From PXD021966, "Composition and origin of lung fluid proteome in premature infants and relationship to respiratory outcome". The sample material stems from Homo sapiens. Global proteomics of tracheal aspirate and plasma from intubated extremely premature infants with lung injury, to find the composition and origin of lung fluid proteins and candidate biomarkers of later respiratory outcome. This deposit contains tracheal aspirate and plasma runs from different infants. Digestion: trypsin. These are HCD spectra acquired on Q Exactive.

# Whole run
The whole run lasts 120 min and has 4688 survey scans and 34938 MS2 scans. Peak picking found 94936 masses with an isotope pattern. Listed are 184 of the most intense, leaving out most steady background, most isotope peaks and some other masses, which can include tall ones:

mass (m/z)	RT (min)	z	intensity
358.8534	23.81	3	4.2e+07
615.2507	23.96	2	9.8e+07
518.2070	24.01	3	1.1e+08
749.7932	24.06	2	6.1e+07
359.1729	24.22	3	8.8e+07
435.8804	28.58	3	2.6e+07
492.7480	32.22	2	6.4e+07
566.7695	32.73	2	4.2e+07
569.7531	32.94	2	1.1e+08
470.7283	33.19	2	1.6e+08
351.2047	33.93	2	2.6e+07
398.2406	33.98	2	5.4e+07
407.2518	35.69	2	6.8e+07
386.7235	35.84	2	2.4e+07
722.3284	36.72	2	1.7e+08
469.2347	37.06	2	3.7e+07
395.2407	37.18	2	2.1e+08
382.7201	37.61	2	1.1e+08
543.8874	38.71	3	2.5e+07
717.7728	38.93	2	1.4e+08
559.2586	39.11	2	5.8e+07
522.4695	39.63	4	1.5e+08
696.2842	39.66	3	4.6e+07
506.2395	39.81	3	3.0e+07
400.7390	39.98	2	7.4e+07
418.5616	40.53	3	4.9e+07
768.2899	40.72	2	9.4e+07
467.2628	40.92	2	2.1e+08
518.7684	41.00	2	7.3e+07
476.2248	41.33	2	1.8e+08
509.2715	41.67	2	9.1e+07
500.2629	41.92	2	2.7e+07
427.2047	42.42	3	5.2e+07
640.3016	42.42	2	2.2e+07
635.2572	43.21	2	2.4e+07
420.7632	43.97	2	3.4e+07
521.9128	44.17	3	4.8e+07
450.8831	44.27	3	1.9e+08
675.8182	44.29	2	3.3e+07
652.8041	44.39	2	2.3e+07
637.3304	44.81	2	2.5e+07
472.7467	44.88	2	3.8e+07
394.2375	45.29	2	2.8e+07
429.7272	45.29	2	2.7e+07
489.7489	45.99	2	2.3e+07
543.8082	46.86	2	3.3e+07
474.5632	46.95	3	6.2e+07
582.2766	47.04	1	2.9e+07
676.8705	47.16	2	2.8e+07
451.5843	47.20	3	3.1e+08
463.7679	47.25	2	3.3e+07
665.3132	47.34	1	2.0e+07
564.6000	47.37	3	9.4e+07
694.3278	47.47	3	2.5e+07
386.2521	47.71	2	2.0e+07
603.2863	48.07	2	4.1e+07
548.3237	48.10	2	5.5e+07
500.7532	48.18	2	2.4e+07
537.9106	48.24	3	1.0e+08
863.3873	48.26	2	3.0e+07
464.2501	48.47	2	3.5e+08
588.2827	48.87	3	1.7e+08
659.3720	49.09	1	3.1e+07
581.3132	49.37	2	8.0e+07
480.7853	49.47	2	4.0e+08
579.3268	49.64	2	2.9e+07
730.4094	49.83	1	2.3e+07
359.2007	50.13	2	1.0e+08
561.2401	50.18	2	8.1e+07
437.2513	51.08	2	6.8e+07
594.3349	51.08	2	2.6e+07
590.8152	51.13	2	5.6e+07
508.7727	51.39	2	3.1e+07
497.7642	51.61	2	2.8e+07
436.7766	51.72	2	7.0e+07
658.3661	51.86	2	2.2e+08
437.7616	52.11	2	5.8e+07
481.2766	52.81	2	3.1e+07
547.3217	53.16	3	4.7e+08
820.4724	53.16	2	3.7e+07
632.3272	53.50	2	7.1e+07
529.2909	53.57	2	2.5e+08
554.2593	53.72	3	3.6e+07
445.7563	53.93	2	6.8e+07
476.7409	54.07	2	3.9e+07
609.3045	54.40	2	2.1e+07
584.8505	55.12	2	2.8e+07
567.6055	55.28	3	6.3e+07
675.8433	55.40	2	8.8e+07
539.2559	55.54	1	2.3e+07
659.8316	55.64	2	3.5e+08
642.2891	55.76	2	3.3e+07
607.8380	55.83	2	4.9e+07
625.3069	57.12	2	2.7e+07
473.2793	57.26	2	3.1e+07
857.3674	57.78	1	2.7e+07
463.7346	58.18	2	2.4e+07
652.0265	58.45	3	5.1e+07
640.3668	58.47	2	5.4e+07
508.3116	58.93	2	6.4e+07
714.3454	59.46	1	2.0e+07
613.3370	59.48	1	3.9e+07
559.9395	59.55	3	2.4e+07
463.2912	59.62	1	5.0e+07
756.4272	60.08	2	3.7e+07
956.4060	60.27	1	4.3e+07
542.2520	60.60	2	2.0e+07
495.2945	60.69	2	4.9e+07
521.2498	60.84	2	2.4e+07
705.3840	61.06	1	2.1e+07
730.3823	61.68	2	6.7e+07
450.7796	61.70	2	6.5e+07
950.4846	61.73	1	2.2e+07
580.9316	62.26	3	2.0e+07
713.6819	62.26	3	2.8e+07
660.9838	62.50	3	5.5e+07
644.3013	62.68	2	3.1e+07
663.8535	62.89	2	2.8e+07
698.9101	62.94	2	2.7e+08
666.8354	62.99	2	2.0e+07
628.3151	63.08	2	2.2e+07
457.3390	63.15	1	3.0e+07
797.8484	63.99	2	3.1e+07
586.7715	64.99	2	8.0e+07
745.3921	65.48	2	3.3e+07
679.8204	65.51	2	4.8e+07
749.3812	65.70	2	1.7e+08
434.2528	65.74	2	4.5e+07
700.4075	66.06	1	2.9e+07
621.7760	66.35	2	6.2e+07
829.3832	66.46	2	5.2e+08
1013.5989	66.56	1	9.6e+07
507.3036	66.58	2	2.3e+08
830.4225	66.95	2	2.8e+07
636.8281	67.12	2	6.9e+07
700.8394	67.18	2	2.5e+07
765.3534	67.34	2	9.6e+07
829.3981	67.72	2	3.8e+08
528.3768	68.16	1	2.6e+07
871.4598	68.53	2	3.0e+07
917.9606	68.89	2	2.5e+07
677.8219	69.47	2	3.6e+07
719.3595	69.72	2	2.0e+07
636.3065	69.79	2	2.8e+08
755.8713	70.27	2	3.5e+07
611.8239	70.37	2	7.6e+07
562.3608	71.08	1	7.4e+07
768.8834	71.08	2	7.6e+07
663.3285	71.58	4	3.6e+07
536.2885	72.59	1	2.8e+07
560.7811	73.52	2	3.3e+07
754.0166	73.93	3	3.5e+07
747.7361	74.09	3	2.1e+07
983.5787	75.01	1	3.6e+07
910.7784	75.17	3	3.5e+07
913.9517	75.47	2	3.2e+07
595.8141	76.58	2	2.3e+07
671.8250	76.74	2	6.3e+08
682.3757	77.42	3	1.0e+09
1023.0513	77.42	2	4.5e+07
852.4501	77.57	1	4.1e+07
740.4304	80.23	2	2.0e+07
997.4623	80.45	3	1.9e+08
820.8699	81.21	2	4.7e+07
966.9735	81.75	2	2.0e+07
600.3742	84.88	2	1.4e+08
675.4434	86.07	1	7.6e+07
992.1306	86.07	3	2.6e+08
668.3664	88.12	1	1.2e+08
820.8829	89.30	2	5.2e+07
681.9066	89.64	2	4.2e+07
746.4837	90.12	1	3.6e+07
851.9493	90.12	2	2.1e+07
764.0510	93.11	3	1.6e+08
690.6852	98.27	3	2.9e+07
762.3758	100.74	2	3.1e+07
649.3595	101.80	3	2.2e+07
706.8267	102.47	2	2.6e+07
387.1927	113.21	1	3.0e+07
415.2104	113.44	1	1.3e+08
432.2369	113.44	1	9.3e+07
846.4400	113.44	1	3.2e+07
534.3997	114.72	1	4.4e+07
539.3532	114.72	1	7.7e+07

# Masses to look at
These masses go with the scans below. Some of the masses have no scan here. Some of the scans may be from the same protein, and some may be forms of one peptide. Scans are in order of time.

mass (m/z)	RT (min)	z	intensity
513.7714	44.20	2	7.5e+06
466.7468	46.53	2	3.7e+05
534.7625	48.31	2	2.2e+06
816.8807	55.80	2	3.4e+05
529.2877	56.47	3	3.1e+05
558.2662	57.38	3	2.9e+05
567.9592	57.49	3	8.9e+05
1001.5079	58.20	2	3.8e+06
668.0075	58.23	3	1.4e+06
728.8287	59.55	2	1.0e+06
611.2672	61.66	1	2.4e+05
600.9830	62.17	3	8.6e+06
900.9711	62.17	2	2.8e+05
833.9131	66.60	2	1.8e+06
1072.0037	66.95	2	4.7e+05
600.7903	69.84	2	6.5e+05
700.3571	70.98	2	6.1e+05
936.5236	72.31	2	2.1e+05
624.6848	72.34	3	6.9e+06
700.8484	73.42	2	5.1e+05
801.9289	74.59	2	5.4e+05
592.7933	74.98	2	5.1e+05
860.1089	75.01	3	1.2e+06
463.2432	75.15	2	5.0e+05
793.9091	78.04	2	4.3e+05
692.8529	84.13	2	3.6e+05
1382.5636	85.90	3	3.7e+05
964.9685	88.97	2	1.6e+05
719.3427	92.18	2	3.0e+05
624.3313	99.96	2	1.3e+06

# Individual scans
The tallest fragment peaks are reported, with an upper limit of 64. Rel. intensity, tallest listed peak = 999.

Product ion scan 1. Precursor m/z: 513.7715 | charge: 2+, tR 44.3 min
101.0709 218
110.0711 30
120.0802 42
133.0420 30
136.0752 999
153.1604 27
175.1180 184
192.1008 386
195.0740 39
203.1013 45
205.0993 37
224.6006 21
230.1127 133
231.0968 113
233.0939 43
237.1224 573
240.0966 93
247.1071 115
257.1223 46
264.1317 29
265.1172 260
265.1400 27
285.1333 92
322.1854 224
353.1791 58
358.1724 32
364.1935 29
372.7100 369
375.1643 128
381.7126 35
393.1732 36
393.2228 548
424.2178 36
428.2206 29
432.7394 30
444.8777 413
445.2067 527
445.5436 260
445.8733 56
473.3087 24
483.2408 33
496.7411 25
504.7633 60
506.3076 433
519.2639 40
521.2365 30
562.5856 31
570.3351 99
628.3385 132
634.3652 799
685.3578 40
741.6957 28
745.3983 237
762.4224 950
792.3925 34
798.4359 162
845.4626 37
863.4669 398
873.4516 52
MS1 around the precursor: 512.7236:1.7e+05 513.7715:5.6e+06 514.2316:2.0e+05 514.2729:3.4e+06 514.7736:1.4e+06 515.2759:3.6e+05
Fragment annotation:
- 175.1180: y1 +R
- 322.1854: y2 +F
- 393.2228: y3 +A
- 506.3076: y4 +L
- 634.3652: y5 +Q
- 762.4224: y6 +Q
- 381.7126: y6 2+
- 863.4669: y7 +T
- 265.1172: b2 +YT
- 393.1732: b3 +Q
- 521.2365: b4 +Q
- 745.3983: y6-NH3
- 845.4626: y7-H2O
- 247.1071: b2-H2O
- 375.1643: b3-H2O
- 237.1224: a2
- 504.7633: parent-H2O 2+
- 230.1127: internal TQ
- 257.1223: internal QQ
- 358.1724: internal TQQ
- 101.0709: imm(Q)
- 120.0802: imm(F)
- 136.0752: imm(Y)
Plausible peptides:
* YTQQLAFR | 99%

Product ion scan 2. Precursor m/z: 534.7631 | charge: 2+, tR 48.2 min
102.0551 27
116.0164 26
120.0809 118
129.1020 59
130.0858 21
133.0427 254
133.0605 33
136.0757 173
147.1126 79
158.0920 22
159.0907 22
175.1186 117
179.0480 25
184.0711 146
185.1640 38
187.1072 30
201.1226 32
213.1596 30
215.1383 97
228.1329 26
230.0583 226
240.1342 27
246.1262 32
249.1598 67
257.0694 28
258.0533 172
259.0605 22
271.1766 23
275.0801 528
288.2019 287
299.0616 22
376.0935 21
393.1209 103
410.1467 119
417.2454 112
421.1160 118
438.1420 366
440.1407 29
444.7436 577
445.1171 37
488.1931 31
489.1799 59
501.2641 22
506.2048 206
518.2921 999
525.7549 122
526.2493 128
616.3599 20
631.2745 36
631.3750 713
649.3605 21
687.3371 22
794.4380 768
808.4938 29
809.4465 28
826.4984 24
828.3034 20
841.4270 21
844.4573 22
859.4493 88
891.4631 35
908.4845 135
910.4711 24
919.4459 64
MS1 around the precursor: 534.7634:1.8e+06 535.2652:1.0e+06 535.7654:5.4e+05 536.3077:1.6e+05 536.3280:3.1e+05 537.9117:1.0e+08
Fragment annotation:
- 175.1186: y1 +R
- 288.2019: y2 +L
- 417.2454: y3 +E
- 518.2921: y4 +T
- 631.3750: y5 +I
- 794.4380: y6 +Y
- 908.4845: y7 +N
- 275.0801: b2 +C(+57.02)N
- 438.1420: b3 +Y
- 158.0920: y1-NH3
- 271.1766: y2-NH3
- 501.2641: y4-NH3
- 891.4631: y7-NH3
- 257.0694: b2-H2O
- 258.0533: b2-NH3
- 421.1160: b3-NH3
- 133.0427: a1
- 410.1467: a3
- 525.7549: parent-H2O 2+
- 526.2493: parent-NH3 2+
- 215.1383: internal IT
- 102.0551: imm(E)
- 136.0757: imm(Y)
Plausible peptides:
* C(+57.02)NYITELR | 99%

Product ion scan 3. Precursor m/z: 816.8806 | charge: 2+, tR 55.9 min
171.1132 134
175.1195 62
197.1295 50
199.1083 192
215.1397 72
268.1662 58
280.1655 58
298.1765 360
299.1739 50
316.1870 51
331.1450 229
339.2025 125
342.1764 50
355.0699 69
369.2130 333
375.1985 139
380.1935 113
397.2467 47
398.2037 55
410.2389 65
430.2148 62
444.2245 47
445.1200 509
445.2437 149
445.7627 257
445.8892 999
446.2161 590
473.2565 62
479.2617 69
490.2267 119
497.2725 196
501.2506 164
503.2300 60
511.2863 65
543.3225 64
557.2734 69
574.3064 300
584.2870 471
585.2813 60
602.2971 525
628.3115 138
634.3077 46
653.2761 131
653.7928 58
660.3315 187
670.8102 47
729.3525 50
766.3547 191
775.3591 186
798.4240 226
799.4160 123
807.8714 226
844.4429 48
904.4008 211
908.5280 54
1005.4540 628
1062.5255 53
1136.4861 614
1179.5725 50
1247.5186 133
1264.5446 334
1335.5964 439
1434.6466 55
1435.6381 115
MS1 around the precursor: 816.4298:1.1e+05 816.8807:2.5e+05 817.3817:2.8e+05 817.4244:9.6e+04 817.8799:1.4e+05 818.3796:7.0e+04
Fragment annotation:
- 175.1195: y1 +R
- 375.1985: y3 +AE
- 490.2267: y4 +D
- 660.3315: y6 +AV
- 775.3591: y7 +D
- 904.4008: y8 +E
- 1005.4540: y9 +T
- 503.2300: y9 2+
- 1136.4861: y10 +M
- 1264.5446: y11 +Q
- 1335.5964: y12 +A
- 1434.6466: y13 +V
- 766.3547: y14 2+ +P
- 199.1083: b2 +TP
- 298.1765: b3 +V
- 369.2130: b4 +A
- 497.2725: b5 +Q
- 628.3115: b6 +M
- 729.3525: b7 +T
- 1247.5186: y11-NH3
- 280.1655: b3-H2O
- 479.2617: b5-H2O
- 171.1132: a2
- 807.8714: parent-H2O 2+
- 197.1295: internal PV
- 268.1662: internal PVA
- 299.1739: internal VAQ
- 331.1450: internal AQM
- 430.2148: internal VAQM
Plausible peptides:
* TPVAQMTEDAVDAER | 99%

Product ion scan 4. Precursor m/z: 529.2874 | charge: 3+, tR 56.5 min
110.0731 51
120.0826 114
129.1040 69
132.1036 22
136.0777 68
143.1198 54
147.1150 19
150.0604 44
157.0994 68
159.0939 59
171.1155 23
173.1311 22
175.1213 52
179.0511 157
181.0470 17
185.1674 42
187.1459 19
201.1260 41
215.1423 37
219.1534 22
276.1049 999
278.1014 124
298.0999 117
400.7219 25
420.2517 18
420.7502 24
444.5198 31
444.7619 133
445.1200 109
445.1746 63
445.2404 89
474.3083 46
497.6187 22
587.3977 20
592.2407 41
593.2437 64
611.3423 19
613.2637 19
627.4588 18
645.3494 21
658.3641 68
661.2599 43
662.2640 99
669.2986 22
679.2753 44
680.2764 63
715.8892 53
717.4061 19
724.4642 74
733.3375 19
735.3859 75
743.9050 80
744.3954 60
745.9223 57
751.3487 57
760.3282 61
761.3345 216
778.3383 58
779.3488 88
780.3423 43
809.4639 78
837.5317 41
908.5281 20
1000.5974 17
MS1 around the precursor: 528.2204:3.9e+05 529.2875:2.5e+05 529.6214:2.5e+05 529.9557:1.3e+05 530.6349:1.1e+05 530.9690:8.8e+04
Fragment annotation:
- 175.1213: y1 +R
- 474.3083: y4 +SVL
- 587.3977: y5 +L
- 724.4642: y6 +H
- 837.5317: y7 +L
- 1000.5974: y8 +Y
- 658.3641: y11 2+ +SNN
- 743.9050: y13 2+ +GN
- 157.0994: b2 +VG
- 735.3859: y13-NH3 2+
- 129.1040: a2
- 110.0731: imm(H)
- 136.0777: imm(Y)
Plausible peptides:
* VGNSNNYLHLSVLR | 90%

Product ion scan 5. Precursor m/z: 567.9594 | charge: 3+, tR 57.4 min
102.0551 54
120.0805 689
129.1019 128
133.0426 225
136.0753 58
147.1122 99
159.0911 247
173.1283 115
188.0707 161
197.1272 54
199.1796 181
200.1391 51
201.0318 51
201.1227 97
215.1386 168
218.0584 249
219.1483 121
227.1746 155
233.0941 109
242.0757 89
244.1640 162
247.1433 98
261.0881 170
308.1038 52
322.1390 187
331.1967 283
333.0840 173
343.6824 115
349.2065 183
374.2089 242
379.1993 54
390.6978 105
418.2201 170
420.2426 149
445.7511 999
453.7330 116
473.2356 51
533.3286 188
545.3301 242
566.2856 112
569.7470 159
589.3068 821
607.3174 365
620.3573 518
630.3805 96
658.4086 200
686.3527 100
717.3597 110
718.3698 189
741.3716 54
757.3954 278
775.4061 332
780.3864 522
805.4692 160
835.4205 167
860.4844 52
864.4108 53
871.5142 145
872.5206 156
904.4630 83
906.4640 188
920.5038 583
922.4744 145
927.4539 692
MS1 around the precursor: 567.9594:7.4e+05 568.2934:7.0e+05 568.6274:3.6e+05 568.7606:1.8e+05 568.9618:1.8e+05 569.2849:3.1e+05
Fragment annotation:
- 147.1122: y1 +K
- 349.2065: y3 +TT
- 420.2426: y4 +A
- 533.3286: y5 +L
- 620.3573: y6 +S
- 780.3864: y7 +C(+57.02)
- 390.6978: y7 2+
- 927.4539: y8 +F
- 247.1433: b4 2+
- 607.3174: b5 +N
- 775.4061: b7 +PA
- 922.4744: b8 +F
- 129.1019: y1-H2O
- 331.1967: y3-H2O
- 589.3068: b5-H2O
- 686.3527: b6-H2O
- 343.6824: b6-H2O 2+
- 757.3954: b7-H2O
- 379.1993: b7-H2O 2+
- 904.4630: b8-H2O
- 102.0551: a1
- 215.1386: a2
- 173.1283: internal SL-CO
- 199.1796: internal LL-CO
- 201.1227: internal SL
- 227.1746: internal LL
- 308.1038: internal FC(+57.02)
- 120.0805: imm(F)
- 133.0426: imm(C(cam))
Plausible peptides:
* ELLHNPAFC(+57.02)SLATTK | 99%

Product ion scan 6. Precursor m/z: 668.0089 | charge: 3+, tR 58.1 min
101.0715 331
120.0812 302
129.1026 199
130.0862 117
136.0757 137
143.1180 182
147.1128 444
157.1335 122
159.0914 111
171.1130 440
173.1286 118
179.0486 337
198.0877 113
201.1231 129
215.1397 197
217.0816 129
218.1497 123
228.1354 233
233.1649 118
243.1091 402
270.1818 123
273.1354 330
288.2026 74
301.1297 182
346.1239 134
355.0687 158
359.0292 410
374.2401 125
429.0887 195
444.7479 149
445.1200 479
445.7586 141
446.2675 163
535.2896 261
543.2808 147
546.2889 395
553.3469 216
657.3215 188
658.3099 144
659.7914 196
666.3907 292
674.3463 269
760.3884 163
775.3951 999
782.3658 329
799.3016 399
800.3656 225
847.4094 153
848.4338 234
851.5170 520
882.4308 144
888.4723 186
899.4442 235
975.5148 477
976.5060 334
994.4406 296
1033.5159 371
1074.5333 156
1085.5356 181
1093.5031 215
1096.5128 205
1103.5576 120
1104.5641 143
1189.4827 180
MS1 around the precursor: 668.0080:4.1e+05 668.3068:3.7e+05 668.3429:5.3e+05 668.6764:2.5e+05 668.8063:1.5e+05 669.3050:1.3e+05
Fragment annotation:
- 147.1128: y1 +K
- 218.1497: y2 +A
- 374.2401: y4 +GV
- 546.2889: y6 +GD
- 674.3463: y7 +Q
- 775.3951: y8 +T
- 888.4723: y9 +L
- 444.7479: y9 2+
- 975.5148: y10 +S
- 1103.5576: y11 +Q
- 171.1130: b2 +VA
- 270.1818: b3 +V
- 899.4442: b9
- 129.1026: y1-H2O
- 130.0862: y1-NH3
- 201.1231: y2-NH3
- 657.3215: y7-NH3
- 543.2808: y11-H2O 2+
- 782.3658: b8-H2O
- 882.4308: b9-NH3
- 143.1180: a2
- 228.1354: internal GVA
- 346.1239: internal EDT
- 101.0715: imm(Q)
- 1104.5641: y11 13C
Plausible peptides:
* VAVQGEDTVQSLTQGDGVAK | 99%

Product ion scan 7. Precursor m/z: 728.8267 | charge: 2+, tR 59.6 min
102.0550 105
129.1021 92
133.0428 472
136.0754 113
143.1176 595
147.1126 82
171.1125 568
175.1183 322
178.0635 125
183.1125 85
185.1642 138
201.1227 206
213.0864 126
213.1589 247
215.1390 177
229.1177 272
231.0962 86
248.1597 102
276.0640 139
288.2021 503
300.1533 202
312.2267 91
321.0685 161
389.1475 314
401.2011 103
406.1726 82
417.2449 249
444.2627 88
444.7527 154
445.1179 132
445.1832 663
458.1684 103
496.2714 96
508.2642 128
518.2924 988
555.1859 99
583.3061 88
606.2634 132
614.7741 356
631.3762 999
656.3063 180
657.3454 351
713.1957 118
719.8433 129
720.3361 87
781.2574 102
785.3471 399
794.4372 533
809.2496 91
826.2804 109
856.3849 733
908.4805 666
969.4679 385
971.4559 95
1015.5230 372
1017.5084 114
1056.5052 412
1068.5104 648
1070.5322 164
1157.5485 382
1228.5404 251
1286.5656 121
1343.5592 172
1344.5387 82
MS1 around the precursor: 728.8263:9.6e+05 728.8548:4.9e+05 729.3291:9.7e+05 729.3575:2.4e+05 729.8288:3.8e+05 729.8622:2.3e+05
Relative to scan 2, the neutral mass is about 388.13 Da heavier. Shared peaks include scan 2's y1, y2, y3, y4, y5, y6 and y7. Moved by the same mass: that scan's b3 to 826.2804 (b6 here).
Fragment annotation:
- 175.1183: y1 +R
- 288.2021: y2 +L
- 417.2449: y3 +E
- 518.2924: y4 +T
- 631.3762: y5 +I
- 794.4372: y6 +Y
- 908.4805: y7 +N
- 1068.5104: y8 +C(+57.02)
- 1228.5404: y9 +C(+57.02)
- 614.7741: y9 2+
- 1343.5592: y10 +D
- 229.1177: b2 +LD
- 389.1475: b3 +C(+57.02)
- 826.2804: b6 +C(+57.02)NY
- 606.2634: y9-NH3 2+
- 809.2496: b6-NH3
- 201.1227: a2
- 213.0864: internal TE-H2O
- 215.1390: internal IT
- 231.0962: internal TE
- 276.0640: internal DC(+57.02)
- 321.0685: internal C(+57.02)C(+57.02)
- 102.0550: imm(E)
- 133.0428: imm(C(cam))
- 136.0754: imm(Y)
Plausible peptides:
* LDC(+57.02)C(+57.02)NYITELR | 90%

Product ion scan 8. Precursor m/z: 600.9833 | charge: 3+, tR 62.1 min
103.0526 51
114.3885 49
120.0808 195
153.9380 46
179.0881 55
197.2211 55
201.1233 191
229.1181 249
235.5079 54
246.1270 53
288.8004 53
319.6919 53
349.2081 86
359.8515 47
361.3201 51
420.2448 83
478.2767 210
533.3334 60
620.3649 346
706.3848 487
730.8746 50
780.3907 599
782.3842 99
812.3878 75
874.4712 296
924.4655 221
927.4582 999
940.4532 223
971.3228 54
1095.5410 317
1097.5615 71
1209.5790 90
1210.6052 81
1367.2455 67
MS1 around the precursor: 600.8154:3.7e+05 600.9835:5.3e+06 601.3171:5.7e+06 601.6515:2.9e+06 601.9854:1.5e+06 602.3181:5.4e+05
Compared with scan 5, the neutral mass is about 99.07 Da heavier. Recurring here: scan 5's y3, y4, y5, y6, y7 and y8. Shifted by that mass: that scan's b5 to 706.3848 (b6 here), b7 to 874.4712 (b8 here).
Fragment annotation:
- 349.2081: y3 +TTK
- 420.2448: y4 +A
- 533.3334: y5 +L
- 620.3649: y6 +S
- 780.3907: y7 +C(+57.02)
- 927.4582: y8 +F
- 1095.5410: y10 +PA
- 1209.5790: y11 +N
- 229.1181: b2 +VE
- 706.3848: b6
- 874.4712: b8 +PA
- 201.1233: a2
- 478.2767: internal LLHN
- 120.0808: imm(F)
Plausible peptides:
* VELLHNPAFC(+57.02)SLATTK | 99%

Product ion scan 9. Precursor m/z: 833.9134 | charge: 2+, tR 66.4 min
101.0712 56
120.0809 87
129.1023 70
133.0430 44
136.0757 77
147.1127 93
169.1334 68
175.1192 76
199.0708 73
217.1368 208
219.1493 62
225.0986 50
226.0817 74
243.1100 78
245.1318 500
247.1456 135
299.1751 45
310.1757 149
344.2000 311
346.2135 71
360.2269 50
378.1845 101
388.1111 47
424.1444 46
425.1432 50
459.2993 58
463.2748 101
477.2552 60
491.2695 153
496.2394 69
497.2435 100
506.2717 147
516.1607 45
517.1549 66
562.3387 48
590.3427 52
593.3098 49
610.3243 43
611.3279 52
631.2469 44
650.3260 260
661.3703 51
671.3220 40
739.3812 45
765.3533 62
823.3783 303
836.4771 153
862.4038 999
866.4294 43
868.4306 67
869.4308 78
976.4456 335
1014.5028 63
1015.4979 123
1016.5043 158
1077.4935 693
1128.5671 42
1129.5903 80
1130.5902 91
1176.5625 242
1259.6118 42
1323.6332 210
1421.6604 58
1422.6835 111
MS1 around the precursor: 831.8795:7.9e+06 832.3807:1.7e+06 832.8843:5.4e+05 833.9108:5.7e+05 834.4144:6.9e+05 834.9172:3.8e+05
Fragment annotation:
- 175.1192: y1 +R
- 506.2717: y4 +PAY
- 593.3098: y5 +S
- 650.3260: y6 +G
- 765.3533: y7 +D
- 862.4038: y8 +P
- 976.4456: y9 +N
- 1077.4935: y10 +T
- 1176.5625: y11 +V
- 1323.6332: y12 +F
- 245.1318: b2 +LM
- 344.2000: b3 +V
- 491.2695: b4 +F
- 590.3427: b5 +V
- 217.1368: a2
- 463.2748: a4
- 562.3387: a5
- 219.1493: internal VF-CO
- 247.1456: internal VF
- 346.2135: internal VFV
- 378.1845: internal MVF
- 477.2552: internal MVFV
- 120.0809: imm(F)
- 136.0757: imm(Y)
Plausible peptides:
* LMVFVTNPDGSPAYR | 99%

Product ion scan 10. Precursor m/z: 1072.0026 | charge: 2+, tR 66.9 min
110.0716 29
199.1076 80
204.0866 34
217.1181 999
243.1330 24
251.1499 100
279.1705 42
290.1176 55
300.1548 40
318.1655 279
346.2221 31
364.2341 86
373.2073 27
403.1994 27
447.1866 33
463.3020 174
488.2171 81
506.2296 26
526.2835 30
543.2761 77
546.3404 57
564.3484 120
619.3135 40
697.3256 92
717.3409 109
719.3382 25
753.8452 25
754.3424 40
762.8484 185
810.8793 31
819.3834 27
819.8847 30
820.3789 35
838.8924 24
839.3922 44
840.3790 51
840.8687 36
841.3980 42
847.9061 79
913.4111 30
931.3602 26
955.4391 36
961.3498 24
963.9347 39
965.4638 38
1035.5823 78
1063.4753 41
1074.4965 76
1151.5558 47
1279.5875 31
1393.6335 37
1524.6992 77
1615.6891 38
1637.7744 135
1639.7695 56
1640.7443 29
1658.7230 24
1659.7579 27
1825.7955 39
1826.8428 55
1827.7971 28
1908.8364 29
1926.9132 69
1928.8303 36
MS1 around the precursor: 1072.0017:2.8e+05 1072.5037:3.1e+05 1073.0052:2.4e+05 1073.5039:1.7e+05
Fragment annotation:
- 217.1181: y2 +PT
- 318.1655: y3 +T
- 506.2296: y5 +GM
- 619.3135: y6 +I
- 251.1499: b2 +HL
- 364.2341: b3 +I
- 463.3020: b4 +V
- 564.3484: b5 +T
- 1151.5558: b11
- 1279.5875: b12 +Q
- 1393.6335: b13 +N
- 697.3256: b13 2+
- 1524.6992: b14 +M
- 762.8484: b14 2+
- 1637.7744: b15 +I
- 819.3834: b15 2+
- 847.9061: b16 2+ +G
- 913.4111: b17 2+ +M
- 1926.9132: b18 +T
- 963.9347: b18 2+
- 199.1076: y2-H2O
- 300.1548: y3-H2O
- 488.2171: y5-H2O
- 346.2221: b3-H2O
- 546.3404: b5-H2O
- 753.8452: b14-H2O 2+
- 754.3424: b14-NH3 2+
- 810.8793: b15-NH3 2+
- 838.8924: b16-H2O 2+
- 839.3922: b16-NH3 2+
- 955.4391: b18-NH3 2+
- 1063.4753: parent-NH3 2+
- 290.1176: internal GMT
- 403.1994: internal IGMT
- 110.0716: imm(H)
- 819.8847: b15 2+ 13C
- 820.3789: b15 2+ 13C2
Plausible peptides:
* HLIVTPSGC(+57.02)GEQNMIGMTPT | 99%

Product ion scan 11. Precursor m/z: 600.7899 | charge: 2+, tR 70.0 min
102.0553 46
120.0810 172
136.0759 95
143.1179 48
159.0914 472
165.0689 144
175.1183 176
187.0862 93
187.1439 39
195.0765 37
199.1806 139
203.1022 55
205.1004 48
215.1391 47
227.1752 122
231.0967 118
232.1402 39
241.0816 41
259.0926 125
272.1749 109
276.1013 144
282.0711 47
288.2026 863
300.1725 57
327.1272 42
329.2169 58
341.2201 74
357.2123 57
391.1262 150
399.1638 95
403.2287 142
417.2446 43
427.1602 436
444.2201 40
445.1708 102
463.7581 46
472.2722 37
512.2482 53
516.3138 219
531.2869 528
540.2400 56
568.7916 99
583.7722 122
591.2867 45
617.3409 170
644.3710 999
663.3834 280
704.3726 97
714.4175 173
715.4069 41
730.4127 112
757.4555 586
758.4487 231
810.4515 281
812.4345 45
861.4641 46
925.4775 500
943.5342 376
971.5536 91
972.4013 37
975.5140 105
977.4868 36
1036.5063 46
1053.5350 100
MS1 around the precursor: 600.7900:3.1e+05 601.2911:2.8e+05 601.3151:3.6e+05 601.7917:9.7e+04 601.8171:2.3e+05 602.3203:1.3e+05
Fragment annotation:
- 175.1183: y1 +R
- 288.2026: y2 +L
- 403.2287: y3 +D
- 516.3138: y4 +I
- 663.3834: y5 +F
- 810.4515: y6 +F
- 925.4775: y7 +D
- 1053.5350: y8 +Q
- 276.1013: b2 +M(+15.99)Q
- 391.1262: b3 +D
- 1036.5063: y8-NH3
- 327.1272: b3-CH4SO
- 568.7916: parent-CH4SO 2+
- 120.0810: imm(F)
Plausible peptides:
* M(+15.99)QDFFIDLR | 99%

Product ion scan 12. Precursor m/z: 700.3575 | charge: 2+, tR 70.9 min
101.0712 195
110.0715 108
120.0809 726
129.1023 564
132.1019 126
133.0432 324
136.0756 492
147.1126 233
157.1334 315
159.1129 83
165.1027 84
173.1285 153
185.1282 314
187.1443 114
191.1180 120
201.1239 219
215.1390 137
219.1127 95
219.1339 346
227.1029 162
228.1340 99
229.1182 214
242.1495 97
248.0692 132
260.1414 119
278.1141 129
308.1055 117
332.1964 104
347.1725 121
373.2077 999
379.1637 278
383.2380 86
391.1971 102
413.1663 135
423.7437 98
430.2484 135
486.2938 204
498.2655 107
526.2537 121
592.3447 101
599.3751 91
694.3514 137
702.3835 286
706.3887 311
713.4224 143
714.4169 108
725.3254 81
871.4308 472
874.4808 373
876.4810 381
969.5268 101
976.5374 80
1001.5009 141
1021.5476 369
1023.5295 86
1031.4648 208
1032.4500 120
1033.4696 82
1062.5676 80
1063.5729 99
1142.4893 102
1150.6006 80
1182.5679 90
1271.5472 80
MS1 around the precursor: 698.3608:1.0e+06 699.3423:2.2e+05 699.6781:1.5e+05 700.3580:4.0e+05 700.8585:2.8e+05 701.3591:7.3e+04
Compared with scan 8, the neutral mass is about 401.23 Da lighter. Shared peaks include that scan's b2, b6 and b8. Shifted by that mass: scan 8's y5 to 132.1019 (y1 here), y6 to 219.1339 (y2 here), y7 to 379.1637 (y3 here).
Fragment annotation:
- 132.1019: y1 +L
- 219.1339: y2 +S
- 379.1637: y3 +C(+57.02)
- 229.1182: b2 +VE
- 592.3447: b5 +LLH
- 706.3887: b6 +N
- 874.4808: b8 +PA
- 1021.5476: b9 +F
- 201.1239: a2
- 110.0715: imm(H)
- 120.0809: imm(F)
- 133.0432: imm(C(cam))
Plausible peptides:
* VELLHNPAFC(+57.02)SL | 99%

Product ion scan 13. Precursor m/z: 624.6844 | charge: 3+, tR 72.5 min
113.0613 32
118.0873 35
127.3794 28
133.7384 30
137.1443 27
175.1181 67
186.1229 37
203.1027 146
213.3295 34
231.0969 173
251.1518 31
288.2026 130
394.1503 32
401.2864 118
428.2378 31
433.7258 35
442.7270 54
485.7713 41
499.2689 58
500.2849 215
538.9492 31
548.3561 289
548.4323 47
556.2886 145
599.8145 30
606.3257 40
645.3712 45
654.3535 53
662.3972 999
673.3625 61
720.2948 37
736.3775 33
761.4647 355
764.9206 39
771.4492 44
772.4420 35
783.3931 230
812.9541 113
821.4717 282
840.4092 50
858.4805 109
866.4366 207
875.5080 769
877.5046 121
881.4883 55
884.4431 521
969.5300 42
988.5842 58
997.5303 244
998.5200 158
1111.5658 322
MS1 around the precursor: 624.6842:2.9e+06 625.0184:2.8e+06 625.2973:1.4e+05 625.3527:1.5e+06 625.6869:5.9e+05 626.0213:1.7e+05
Fragment annotation:
- 175.1181: y1 +R
- 288.2026: y2 +L
- 401.2864: y3 +L
- 548.3561: y4 +F
- 662.3972: y5 +N
- 761.4647: y6 +V
- 875.5080: y7 +N
- 988.5842: y8 +L
- 821.4717: y14 2+
- 231.0969: b2 +TE
- 500.2849: b4 +LR
- 654.3535: b6 +PG
- 783.3931: b7 +E
- 884.4431: b8 +T
- 442.7270: b8 2+
- 997.5303: b9 +L
- 499.2689: b9 2+
- 1111.5658: b10 +N
- 556.2886: b10 2+
- 736.3775: b13 2+ +VNF
- 645.3712: y5-NH3
- 858.4805: y7-NH3
- 812.9541: y14-NH3 2+
- 866.4366: b8-H2O
- 433.7258: b8-H2O 2+
- 203.1027: a2
- 969.5300: a9
Plausible peptides:
* TELRPGETLNVNFLLR | 99%

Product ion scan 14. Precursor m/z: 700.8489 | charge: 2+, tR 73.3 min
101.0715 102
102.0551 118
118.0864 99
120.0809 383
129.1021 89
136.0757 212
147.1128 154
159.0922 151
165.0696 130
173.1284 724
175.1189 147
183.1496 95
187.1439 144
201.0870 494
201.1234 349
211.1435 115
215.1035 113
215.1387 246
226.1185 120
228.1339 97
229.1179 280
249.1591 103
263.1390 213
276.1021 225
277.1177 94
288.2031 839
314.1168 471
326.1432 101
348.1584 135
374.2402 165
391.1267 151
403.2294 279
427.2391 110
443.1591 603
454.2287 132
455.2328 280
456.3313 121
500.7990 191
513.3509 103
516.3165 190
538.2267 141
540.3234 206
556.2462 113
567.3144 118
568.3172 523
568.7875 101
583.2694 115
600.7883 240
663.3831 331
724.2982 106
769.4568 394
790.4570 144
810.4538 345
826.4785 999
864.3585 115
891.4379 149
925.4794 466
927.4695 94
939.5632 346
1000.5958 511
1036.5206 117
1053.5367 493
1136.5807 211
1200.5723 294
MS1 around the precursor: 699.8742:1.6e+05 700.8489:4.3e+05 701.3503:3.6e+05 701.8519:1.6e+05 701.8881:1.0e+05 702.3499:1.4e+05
Relative to scan 11, this peptide measures about 200.12 Da heavier. Shared peaks include that scan's y1, y2, y3, y4, y5, y6, y7 and y8.
Fragment annotation:
- 175.1189: y1 +R
- 288.2031: y2 +L
- 403.2294: y3 +D
- 516.3165: y4 +I
- 663.3831: y5 +F
- 810.4538: y6 +F
- 925.4794: y7 +D
- 1053.5367: y8 +Q
- 1200.5723: y9 +M(+15.99)
- 600.7883: y9 2+
- 201.1234: b2 +TV
- 348.1584: b3 +M(+15.99)
- 1136.5807: y9-CH4SO
- 568.7875: y9-CH4SO 2+
- 173.1284: a2
- 391.1267: internal M(+15.99)QD
- 538.2267: internal QDFF
- 101.0715: imm(Q)
- 120.0809: imm(F)
Plausible peptides:
* TVM(+15.99)QDFFIDLR | 99%

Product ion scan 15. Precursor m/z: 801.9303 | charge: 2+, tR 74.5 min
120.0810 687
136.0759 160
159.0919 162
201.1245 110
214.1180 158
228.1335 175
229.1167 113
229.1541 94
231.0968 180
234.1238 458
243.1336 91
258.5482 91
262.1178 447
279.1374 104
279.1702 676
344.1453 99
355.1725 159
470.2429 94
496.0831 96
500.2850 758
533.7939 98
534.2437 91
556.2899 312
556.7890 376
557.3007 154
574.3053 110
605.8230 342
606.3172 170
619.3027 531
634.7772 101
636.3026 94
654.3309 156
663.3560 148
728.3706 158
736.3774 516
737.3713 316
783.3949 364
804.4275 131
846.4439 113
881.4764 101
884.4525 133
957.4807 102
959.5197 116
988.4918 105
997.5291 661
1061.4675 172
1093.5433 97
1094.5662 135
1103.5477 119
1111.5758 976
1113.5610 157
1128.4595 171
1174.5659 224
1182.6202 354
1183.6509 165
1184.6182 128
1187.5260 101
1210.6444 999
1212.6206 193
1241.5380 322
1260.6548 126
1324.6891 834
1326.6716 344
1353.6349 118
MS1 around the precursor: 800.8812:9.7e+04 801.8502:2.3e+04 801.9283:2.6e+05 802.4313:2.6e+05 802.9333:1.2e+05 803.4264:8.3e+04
Compared with scan 13, the neutral mass is about 269.19 Da lighter. Recurring here: scan 13's b2, b4, b7, b8, b9, b10, b10 2+ and b13 2+. Shifted by that mass: that scan's y4 to 279.1702 (y2 here), y7 to 606.3172 (y5 here).
Fragment annotation:
- 279.1702: y2 +FL
- 606.3172: y5 +NVN
- 231.0968: b2 +TE
- 500.2850: b4 +LR
- 783.3949: b7 +PGE
- 884.4525: b8 +T
- 997.5291: b9 +L
- 1111.5758: b10 +N
- 556.2899: b10 2+
- 1210.6444: b11 +V
- 605.8230: b11 2+
- 1324.6891: b12 +N
- 736.3774: b13 2+ +F
- 988.4918: y9-H2O
- 1093.5433: b10-H2O
- 1094.5662: b10-NH3
- 654.3309: b12-NH3 2+
- 214.1180: internal NV
- 228.1335: internal LN
- 234.1238: internal NF-CO
- 243.1336: internal EL
- 262.1178: internal NF
- 120.0810: imm(F)
- 556.7890: b10 2+ 13C
Plausible peptides:
* TELRPGETLNVNFL | 99%

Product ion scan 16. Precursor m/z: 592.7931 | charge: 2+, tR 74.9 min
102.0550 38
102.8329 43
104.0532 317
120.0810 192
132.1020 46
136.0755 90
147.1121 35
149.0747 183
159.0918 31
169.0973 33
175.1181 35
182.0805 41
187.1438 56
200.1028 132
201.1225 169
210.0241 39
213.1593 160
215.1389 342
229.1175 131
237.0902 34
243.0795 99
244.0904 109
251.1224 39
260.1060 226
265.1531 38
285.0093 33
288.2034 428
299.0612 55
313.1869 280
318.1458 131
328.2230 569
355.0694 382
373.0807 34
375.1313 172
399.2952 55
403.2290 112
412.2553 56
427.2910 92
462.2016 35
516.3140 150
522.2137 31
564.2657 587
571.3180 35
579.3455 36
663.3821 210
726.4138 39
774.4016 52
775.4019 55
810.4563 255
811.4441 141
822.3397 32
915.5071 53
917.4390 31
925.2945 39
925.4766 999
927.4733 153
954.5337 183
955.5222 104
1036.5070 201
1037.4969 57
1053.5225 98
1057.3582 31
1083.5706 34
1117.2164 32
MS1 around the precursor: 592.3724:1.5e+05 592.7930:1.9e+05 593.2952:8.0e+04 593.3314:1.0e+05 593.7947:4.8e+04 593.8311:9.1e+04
Against scan 11, this peptide measures about 15.99 Da lighter. Shared peaks include that scan's y1, y2, y3, y4, y5, y6, y7 and y8. Shifted by that mass: that scan's b2 to 260.1060, b3 to 375.1313.
Fragment annotation:
- 175.1181: y1 +R
- 288.2034: y2 +L
- 403.2290: y3 +D
- 516.3140: y4 +I
- 663.3821: y5 +F
- 810.4563: y6 +F
- 925.4766: y7 +D
- 1053.5225: y8 +Q
- 260.1060: b2 +MQ
- 375.1313: b3 +D
- 1036.5070: y8-NH3
- 243.0795: b2-NH3
- 201.1225: internal ID-CO
- 229.1175: internal ID
- 244.0904: internal QD
- 104.0532: imm(M)
- 120.0810: imm(F)
Plausible peptides:
* MQDFFIDLR | 99%

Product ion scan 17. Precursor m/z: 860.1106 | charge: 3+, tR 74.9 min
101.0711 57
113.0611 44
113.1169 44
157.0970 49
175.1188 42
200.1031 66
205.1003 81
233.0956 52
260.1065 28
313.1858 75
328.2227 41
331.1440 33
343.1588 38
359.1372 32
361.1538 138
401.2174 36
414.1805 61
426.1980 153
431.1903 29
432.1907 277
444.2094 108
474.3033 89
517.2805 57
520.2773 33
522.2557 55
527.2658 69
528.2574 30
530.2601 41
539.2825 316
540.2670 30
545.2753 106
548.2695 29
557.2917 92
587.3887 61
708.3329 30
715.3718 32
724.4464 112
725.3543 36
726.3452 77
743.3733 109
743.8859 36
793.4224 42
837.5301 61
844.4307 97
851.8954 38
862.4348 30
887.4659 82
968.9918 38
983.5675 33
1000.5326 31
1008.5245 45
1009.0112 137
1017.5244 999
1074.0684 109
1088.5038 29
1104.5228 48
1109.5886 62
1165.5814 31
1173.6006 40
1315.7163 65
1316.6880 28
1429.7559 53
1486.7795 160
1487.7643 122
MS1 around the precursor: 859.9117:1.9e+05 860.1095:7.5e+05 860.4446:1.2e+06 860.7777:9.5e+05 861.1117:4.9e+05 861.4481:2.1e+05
Against scan 4, the neutral mass is about 992.47 Da heavier. The peaks in common include that scan's y1, y4, y5 and y7.
Fragment annotation:
- 175.1188: y1 +R
- 474.3033: y4 +SVL
- 587.3887: y5 +L
- 724.4464: y6 +H
- 837.5301: y7 +L
- 1315.7163: y11
- 1429.7559: y12 +N
- 1486.7795: y13 +G
- 743.8859: y13 2+
- 793.4224: y14 2+ +V
- 887.4659: y16 2+ +ST
- 968.9918: y17 2+ +Y
- 1017.5244: y18 2+ +P
- 1074.0684: y19 2+ +L
- 1109.5886: y20 2+ +A
- 233.0956: b2 +TM
- 361.1538: b3 +Q
- 432.1907: b4 +A
- 545.2753: b5 +L
- 983.5675: y8-NH3
- 1008.5245: y18-H2O 2+
- 1009.0112: y18-NH3 2+
- 414.1805: b4-H2O
- 527.2658: b5-H2O
- 205.1003: a2
- 517.2805: a5
- 157.0970: internal VG
- 200.1031: internal QA
- 260.1065: internal MQ
- 313.1858: internal QAL
- 331.1440: internal MQA
- 528.2574: internal NYLH
- 548.2695: internal PYSTV
- 101.0711: imm(Q)
Plausible peptides:
* TMQALPYSTVGNSNNYLHLSVLR | 99%

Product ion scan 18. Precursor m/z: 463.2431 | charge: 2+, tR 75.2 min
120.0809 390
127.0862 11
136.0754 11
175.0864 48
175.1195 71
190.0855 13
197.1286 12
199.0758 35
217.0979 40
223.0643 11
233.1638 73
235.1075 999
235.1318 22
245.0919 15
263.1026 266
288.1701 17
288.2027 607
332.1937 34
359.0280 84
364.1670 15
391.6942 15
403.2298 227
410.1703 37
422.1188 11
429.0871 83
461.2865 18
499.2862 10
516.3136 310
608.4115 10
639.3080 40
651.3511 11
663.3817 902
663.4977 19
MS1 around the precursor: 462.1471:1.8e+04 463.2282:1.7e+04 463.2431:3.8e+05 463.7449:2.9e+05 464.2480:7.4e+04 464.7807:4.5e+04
Compared with scan 16, the neutral mass is about 259.10 Da lighter. Shared peaks include scan 16's y1, y2, y3, y4 and y5.
Fragment annotation:
- 175.1195: y1 +R
- 288.2027: y2 +L
- 403.2298: y3 +D
- 516.3136: y4 +I
- 663.3817: y5 +F
- 332.1937: y5 2+
- 263.1026: b2 +DF
- 410.1703: b3 +F
- 499.2862: y4-NH3
- 245.0919: b2-H2O
- 235.1075: a2
- 120.0809: imm(F)
Plausible peptides:
* DFFIDLR | 98%

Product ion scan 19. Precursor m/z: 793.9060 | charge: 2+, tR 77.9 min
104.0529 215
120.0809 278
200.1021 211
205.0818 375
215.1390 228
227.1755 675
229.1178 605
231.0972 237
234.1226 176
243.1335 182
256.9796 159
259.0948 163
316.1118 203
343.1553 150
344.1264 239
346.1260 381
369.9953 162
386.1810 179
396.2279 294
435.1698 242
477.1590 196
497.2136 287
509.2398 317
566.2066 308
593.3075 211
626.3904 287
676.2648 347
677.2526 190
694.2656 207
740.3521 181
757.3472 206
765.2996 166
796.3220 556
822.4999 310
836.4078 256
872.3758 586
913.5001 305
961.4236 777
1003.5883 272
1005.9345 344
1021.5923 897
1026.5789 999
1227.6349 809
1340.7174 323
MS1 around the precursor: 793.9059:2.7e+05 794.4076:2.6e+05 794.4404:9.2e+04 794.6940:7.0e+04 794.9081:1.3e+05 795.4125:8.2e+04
Fragment annotation:
- 205.0818: y2 +DA
- 435.1698: y4 +TE
- 566.2066: y5 +M
- 694.2656: y6 +Q
- 765.2996: y7 +A
- 961.4236: y9 +PV
- 227.1755: b2 +IL
- 626.3904: b6
- 822.4999: b8 +PV
- 1021.5923: b10 +AQ
- 316.1118: y3-H2O
- 676.2648: y6-H2O
- 677.2526: y6-NH3
- 1003.5883: b10-H2O
- 477.1590: internal MTED
- 104.0529: imm(M)
Plausible peptides:
* ILLQGTPVAQMTEDA | 99%

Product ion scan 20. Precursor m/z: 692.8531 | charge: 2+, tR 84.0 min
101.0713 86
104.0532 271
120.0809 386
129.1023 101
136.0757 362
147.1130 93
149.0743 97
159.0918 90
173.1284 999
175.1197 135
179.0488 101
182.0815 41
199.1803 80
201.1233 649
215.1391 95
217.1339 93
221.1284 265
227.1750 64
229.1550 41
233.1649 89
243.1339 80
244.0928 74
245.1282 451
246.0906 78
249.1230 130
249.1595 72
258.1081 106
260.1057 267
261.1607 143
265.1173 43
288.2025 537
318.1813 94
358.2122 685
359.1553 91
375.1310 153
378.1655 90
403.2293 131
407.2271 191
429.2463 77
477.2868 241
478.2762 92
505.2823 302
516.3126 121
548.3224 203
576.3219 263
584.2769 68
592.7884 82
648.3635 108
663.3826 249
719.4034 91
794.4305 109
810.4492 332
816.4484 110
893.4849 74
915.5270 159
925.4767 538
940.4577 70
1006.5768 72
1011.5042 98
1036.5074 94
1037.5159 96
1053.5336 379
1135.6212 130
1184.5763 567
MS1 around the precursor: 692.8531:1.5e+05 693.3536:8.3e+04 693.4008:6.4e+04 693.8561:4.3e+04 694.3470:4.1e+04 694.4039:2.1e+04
Against scan 14, the neutral mass is about 15.99 Da lighter. Shared peaks include that scan's y1, y2, y3, y4, y5, y6, y7 and y8. Moved by the same mass, divided by the ion's charge: scan 14's y9 to 1184.5763, y9 2+ to 592.7884.
Fragment annotation:
- 175.1197: y1 +R
- 288.2025: y2 +L
- 403.2293: y3 +D
- 516.3126: y4 +I
- 663.3826: y5 +F
- 810.4492: y6 +F
- 925.4767: y7 +D
- 1053.5336: y8 +Q
- 1184.5763: y9 +M
- 592.7884: y9 2+
- 201.1233: b2 +TV
- 1036.5074: y8-NH3
- 584.2769: y9-NH3 2+
- 173.1284: a2
- 233.1649: internal FI-CO
- 244.0928: internal QD
- 260.1057: internal MQ
- 261.1607: internal FI
- 375.1310: internal MQD
- 101.0713: imm(Q)
- 104.0532: imm(M)
- 120.0809: imm(F)
- 1037.5159: y8-NH3 13C
Plausible peptides:
* TVMQDFFIDLR | 99%

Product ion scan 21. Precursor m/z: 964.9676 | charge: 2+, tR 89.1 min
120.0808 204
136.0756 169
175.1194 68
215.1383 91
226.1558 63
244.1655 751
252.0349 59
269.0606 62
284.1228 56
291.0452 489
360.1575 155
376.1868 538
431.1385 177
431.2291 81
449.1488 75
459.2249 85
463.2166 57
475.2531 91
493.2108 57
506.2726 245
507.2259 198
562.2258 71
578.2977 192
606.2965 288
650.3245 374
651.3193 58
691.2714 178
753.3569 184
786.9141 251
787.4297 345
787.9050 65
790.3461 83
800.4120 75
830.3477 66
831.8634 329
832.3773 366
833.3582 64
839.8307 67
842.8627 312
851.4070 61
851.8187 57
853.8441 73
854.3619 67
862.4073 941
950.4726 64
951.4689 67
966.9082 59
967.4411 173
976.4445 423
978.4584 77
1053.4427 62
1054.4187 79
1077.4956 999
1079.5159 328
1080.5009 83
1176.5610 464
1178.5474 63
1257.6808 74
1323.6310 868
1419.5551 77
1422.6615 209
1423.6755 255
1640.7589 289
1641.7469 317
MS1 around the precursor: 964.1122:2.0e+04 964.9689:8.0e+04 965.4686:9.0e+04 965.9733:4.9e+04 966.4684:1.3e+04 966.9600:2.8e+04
Relative to scan 9, the neutral mass is about 262.11 Da heavier. Recurring here: scan 9's y1, y4, y6, y8, y9, y10, y11 and y12. Shifted by that mass: that scan's b3 to 606.2965 (b5 here).
Fragment annotation:
- 175.1194: y1 +R
- 506.2726: y4 +PAY
- 650.3245: y6 +GS
- 862.4073: y8 +PD
- 976.4445: y9 +N
- 1077.4956: y10 +T
- 1176.5610: y11 +V
- 1323.6310: y12 +F
- 376.1868: b3 +FDL
- 507.2259: b4 +M
- 606.2965: b5 +V
- 753.3569: b6 +F
- 1423.6755: b13
- 578.2977: a5
- 360.1575: internal DLM
- 459.2249: internal DLMV
- 120.0808: imm(F)
- 136.0756: imm(Y)
Plausible peptides:
* FDLMVFVTNPDGSPAYR | 99%

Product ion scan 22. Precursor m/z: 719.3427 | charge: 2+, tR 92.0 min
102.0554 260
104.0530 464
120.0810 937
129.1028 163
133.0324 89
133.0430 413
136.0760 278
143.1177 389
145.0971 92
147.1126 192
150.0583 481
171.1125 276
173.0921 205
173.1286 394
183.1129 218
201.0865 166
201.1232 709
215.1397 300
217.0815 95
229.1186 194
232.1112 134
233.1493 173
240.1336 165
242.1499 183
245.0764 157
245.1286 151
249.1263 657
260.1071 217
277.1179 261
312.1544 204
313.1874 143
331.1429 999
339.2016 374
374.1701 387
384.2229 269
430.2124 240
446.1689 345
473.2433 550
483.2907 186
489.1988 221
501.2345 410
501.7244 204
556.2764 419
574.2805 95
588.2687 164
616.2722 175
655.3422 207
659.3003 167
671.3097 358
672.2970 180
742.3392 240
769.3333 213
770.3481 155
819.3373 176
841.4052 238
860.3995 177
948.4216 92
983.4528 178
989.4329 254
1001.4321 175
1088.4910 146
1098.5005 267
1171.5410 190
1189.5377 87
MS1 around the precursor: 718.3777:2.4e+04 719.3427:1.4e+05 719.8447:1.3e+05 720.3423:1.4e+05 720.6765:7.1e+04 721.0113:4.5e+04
Fragment annotation:
- 150.0583: y1 +M
- 249.1263: y2 +V
- 171.1125: b2 +GI
- 331.1429: b3 +C(+57.02)
- 430.2124: b4 +V
- 616.2722: b6 +AD
- 860.3995: b8 +PF
- 989.4329: b9 +E
- 1088.4910: b10 +V
- 1189.5377: b11 +T
- 1171.5410: b11-H2O
- 143.1177: a2
- 374.1701: internal PFE
- 446.1689: internal C(+57.02)VAD
- 489.1988: internal DPFE
- 102.0554: imm(E)
- 104.0530: imm(M)
- 120.0810: imm(F)
- 133.0430: imm(C(cam))
Plausible peptides:
* GIC(+57.02)VADPFEVTVM | 99%

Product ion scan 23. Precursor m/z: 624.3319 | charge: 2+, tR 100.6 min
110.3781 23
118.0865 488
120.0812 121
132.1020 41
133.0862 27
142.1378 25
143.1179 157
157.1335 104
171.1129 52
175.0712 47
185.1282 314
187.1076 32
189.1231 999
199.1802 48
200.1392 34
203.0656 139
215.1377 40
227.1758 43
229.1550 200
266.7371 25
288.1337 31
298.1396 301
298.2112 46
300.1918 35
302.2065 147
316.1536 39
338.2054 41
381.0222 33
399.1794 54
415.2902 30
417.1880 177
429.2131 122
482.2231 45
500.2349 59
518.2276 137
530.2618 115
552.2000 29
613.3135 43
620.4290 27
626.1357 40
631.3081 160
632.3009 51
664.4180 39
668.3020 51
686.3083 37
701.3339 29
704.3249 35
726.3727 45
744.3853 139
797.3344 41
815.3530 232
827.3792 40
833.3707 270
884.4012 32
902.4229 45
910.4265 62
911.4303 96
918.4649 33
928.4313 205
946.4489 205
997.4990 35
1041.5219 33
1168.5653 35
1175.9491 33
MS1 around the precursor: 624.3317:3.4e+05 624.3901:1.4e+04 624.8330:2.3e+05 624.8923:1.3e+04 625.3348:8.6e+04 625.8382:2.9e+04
Fragment annotation:
- 118.0865: y1 +V
- 189.1231: y2 +A
- 302.2065: y3 +L
- 415.2902: y4 +I
- 203.0656: b2 +DS
- 316.1536: b3 +I
- 704.3249: b6 +TTW
- 833.3707: b7 +E
- 946.4489: b8 +I
- 171.1129: y2-H2O
- 298.1396: b3-H2O
- 500.2349: b5-H2O
- 686.3083: b6-H2O
- 815.3530: b7-H2O
- 928.4313: b8-H2O
- 1041.5219: b9-H2O
- 175.0712: a2
- 157.1335: internal LA-CO
- 185.1282: internal LA
- 199.1802: internal IL-CO
- 215.1377: internal IT
- 227.1758: internal IL
- 288.1337: internal TW
- 298.2112: internal ILA
- 429.2131: internal WEI
- 518.2276: internal TTWE
- 530.2618: internal TWEI
Plausible peptides:
* DSITTWEILAV | 99%

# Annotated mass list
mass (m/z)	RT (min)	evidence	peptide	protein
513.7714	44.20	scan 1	YTQQLAFR	C3
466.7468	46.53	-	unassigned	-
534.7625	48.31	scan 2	C(+57.02)NYITELR	C3
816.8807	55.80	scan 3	TPVAQMTEDAVDAER	C3
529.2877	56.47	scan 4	VGNSNNYLHLSVLR	C3
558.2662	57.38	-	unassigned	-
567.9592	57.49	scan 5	ELLHNPAFC(+57.02)SLATTK	C3
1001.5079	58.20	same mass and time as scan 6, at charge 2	VAVQGEDTVQSLTQGDGVAK	C3
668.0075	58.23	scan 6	VAVQGEDTVQSLTQGDGVAK	C3
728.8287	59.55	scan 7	LDC(+57.02)C(+57.02)NYITELR	C3
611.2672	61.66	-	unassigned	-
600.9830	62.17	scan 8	VELLHNPAFC(+57.02)SLATTK	C3
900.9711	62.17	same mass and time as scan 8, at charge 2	VELLHNPAFC(+57.02)SLATTK	C3
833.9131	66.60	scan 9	LMVFVTNPDGSPAYR	C3
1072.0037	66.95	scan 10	HLIVTPSGC(+57.02)GEQNMIGMTPT	C3
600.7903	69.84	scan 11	M(+15.99)QDFFIDLR	C3
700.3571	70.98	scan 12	VELLHNPAFC(+57.02)SL	C3
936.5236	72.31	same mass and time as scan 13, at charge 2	TELRPGETLNVNFLLR	C3
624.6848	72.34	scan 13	TELRPGETLNVNFLLR	C3
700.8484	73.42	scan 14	TVM(+15.99)QDFFIDLR	C3
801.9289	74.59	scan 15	TELRPGETLNVNFL	C3
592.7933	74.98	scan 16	MQDFFIDLR	C3
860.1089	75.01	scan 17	TMQALPYSTVGNSNNYLHLSVLR	C3
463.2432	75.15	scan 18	DFFIDLR	C3
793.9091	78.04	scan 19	ILLQGTPVAQMTEDA	C3
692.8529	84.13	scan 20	TVMQDFFIDLR	C3
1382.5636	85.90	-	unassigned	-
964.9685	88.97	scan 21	FDLMVFVTNPDGSPAYR	C3
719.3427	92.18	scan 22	GIC(+57.02)VADPFEVTVM	C3
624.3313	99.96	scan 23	DSITTWEILAV	C3

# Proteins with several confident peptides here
- Scans 1, 2, 3, 4, 5, 6, 7, 8, 9, 10, 11, 12, 13, 14, 15, 16, 17, 18, 19, 20, 21, 22 and 23: 21 peptides of Complement C3 (C3, P01024). These scans cover residues 370-386, 389-408, 440-478, 725-735, 797-807, 814-834, 864-879, 980-999, 1002-1021 and 1053-1060 of its 1663 residues.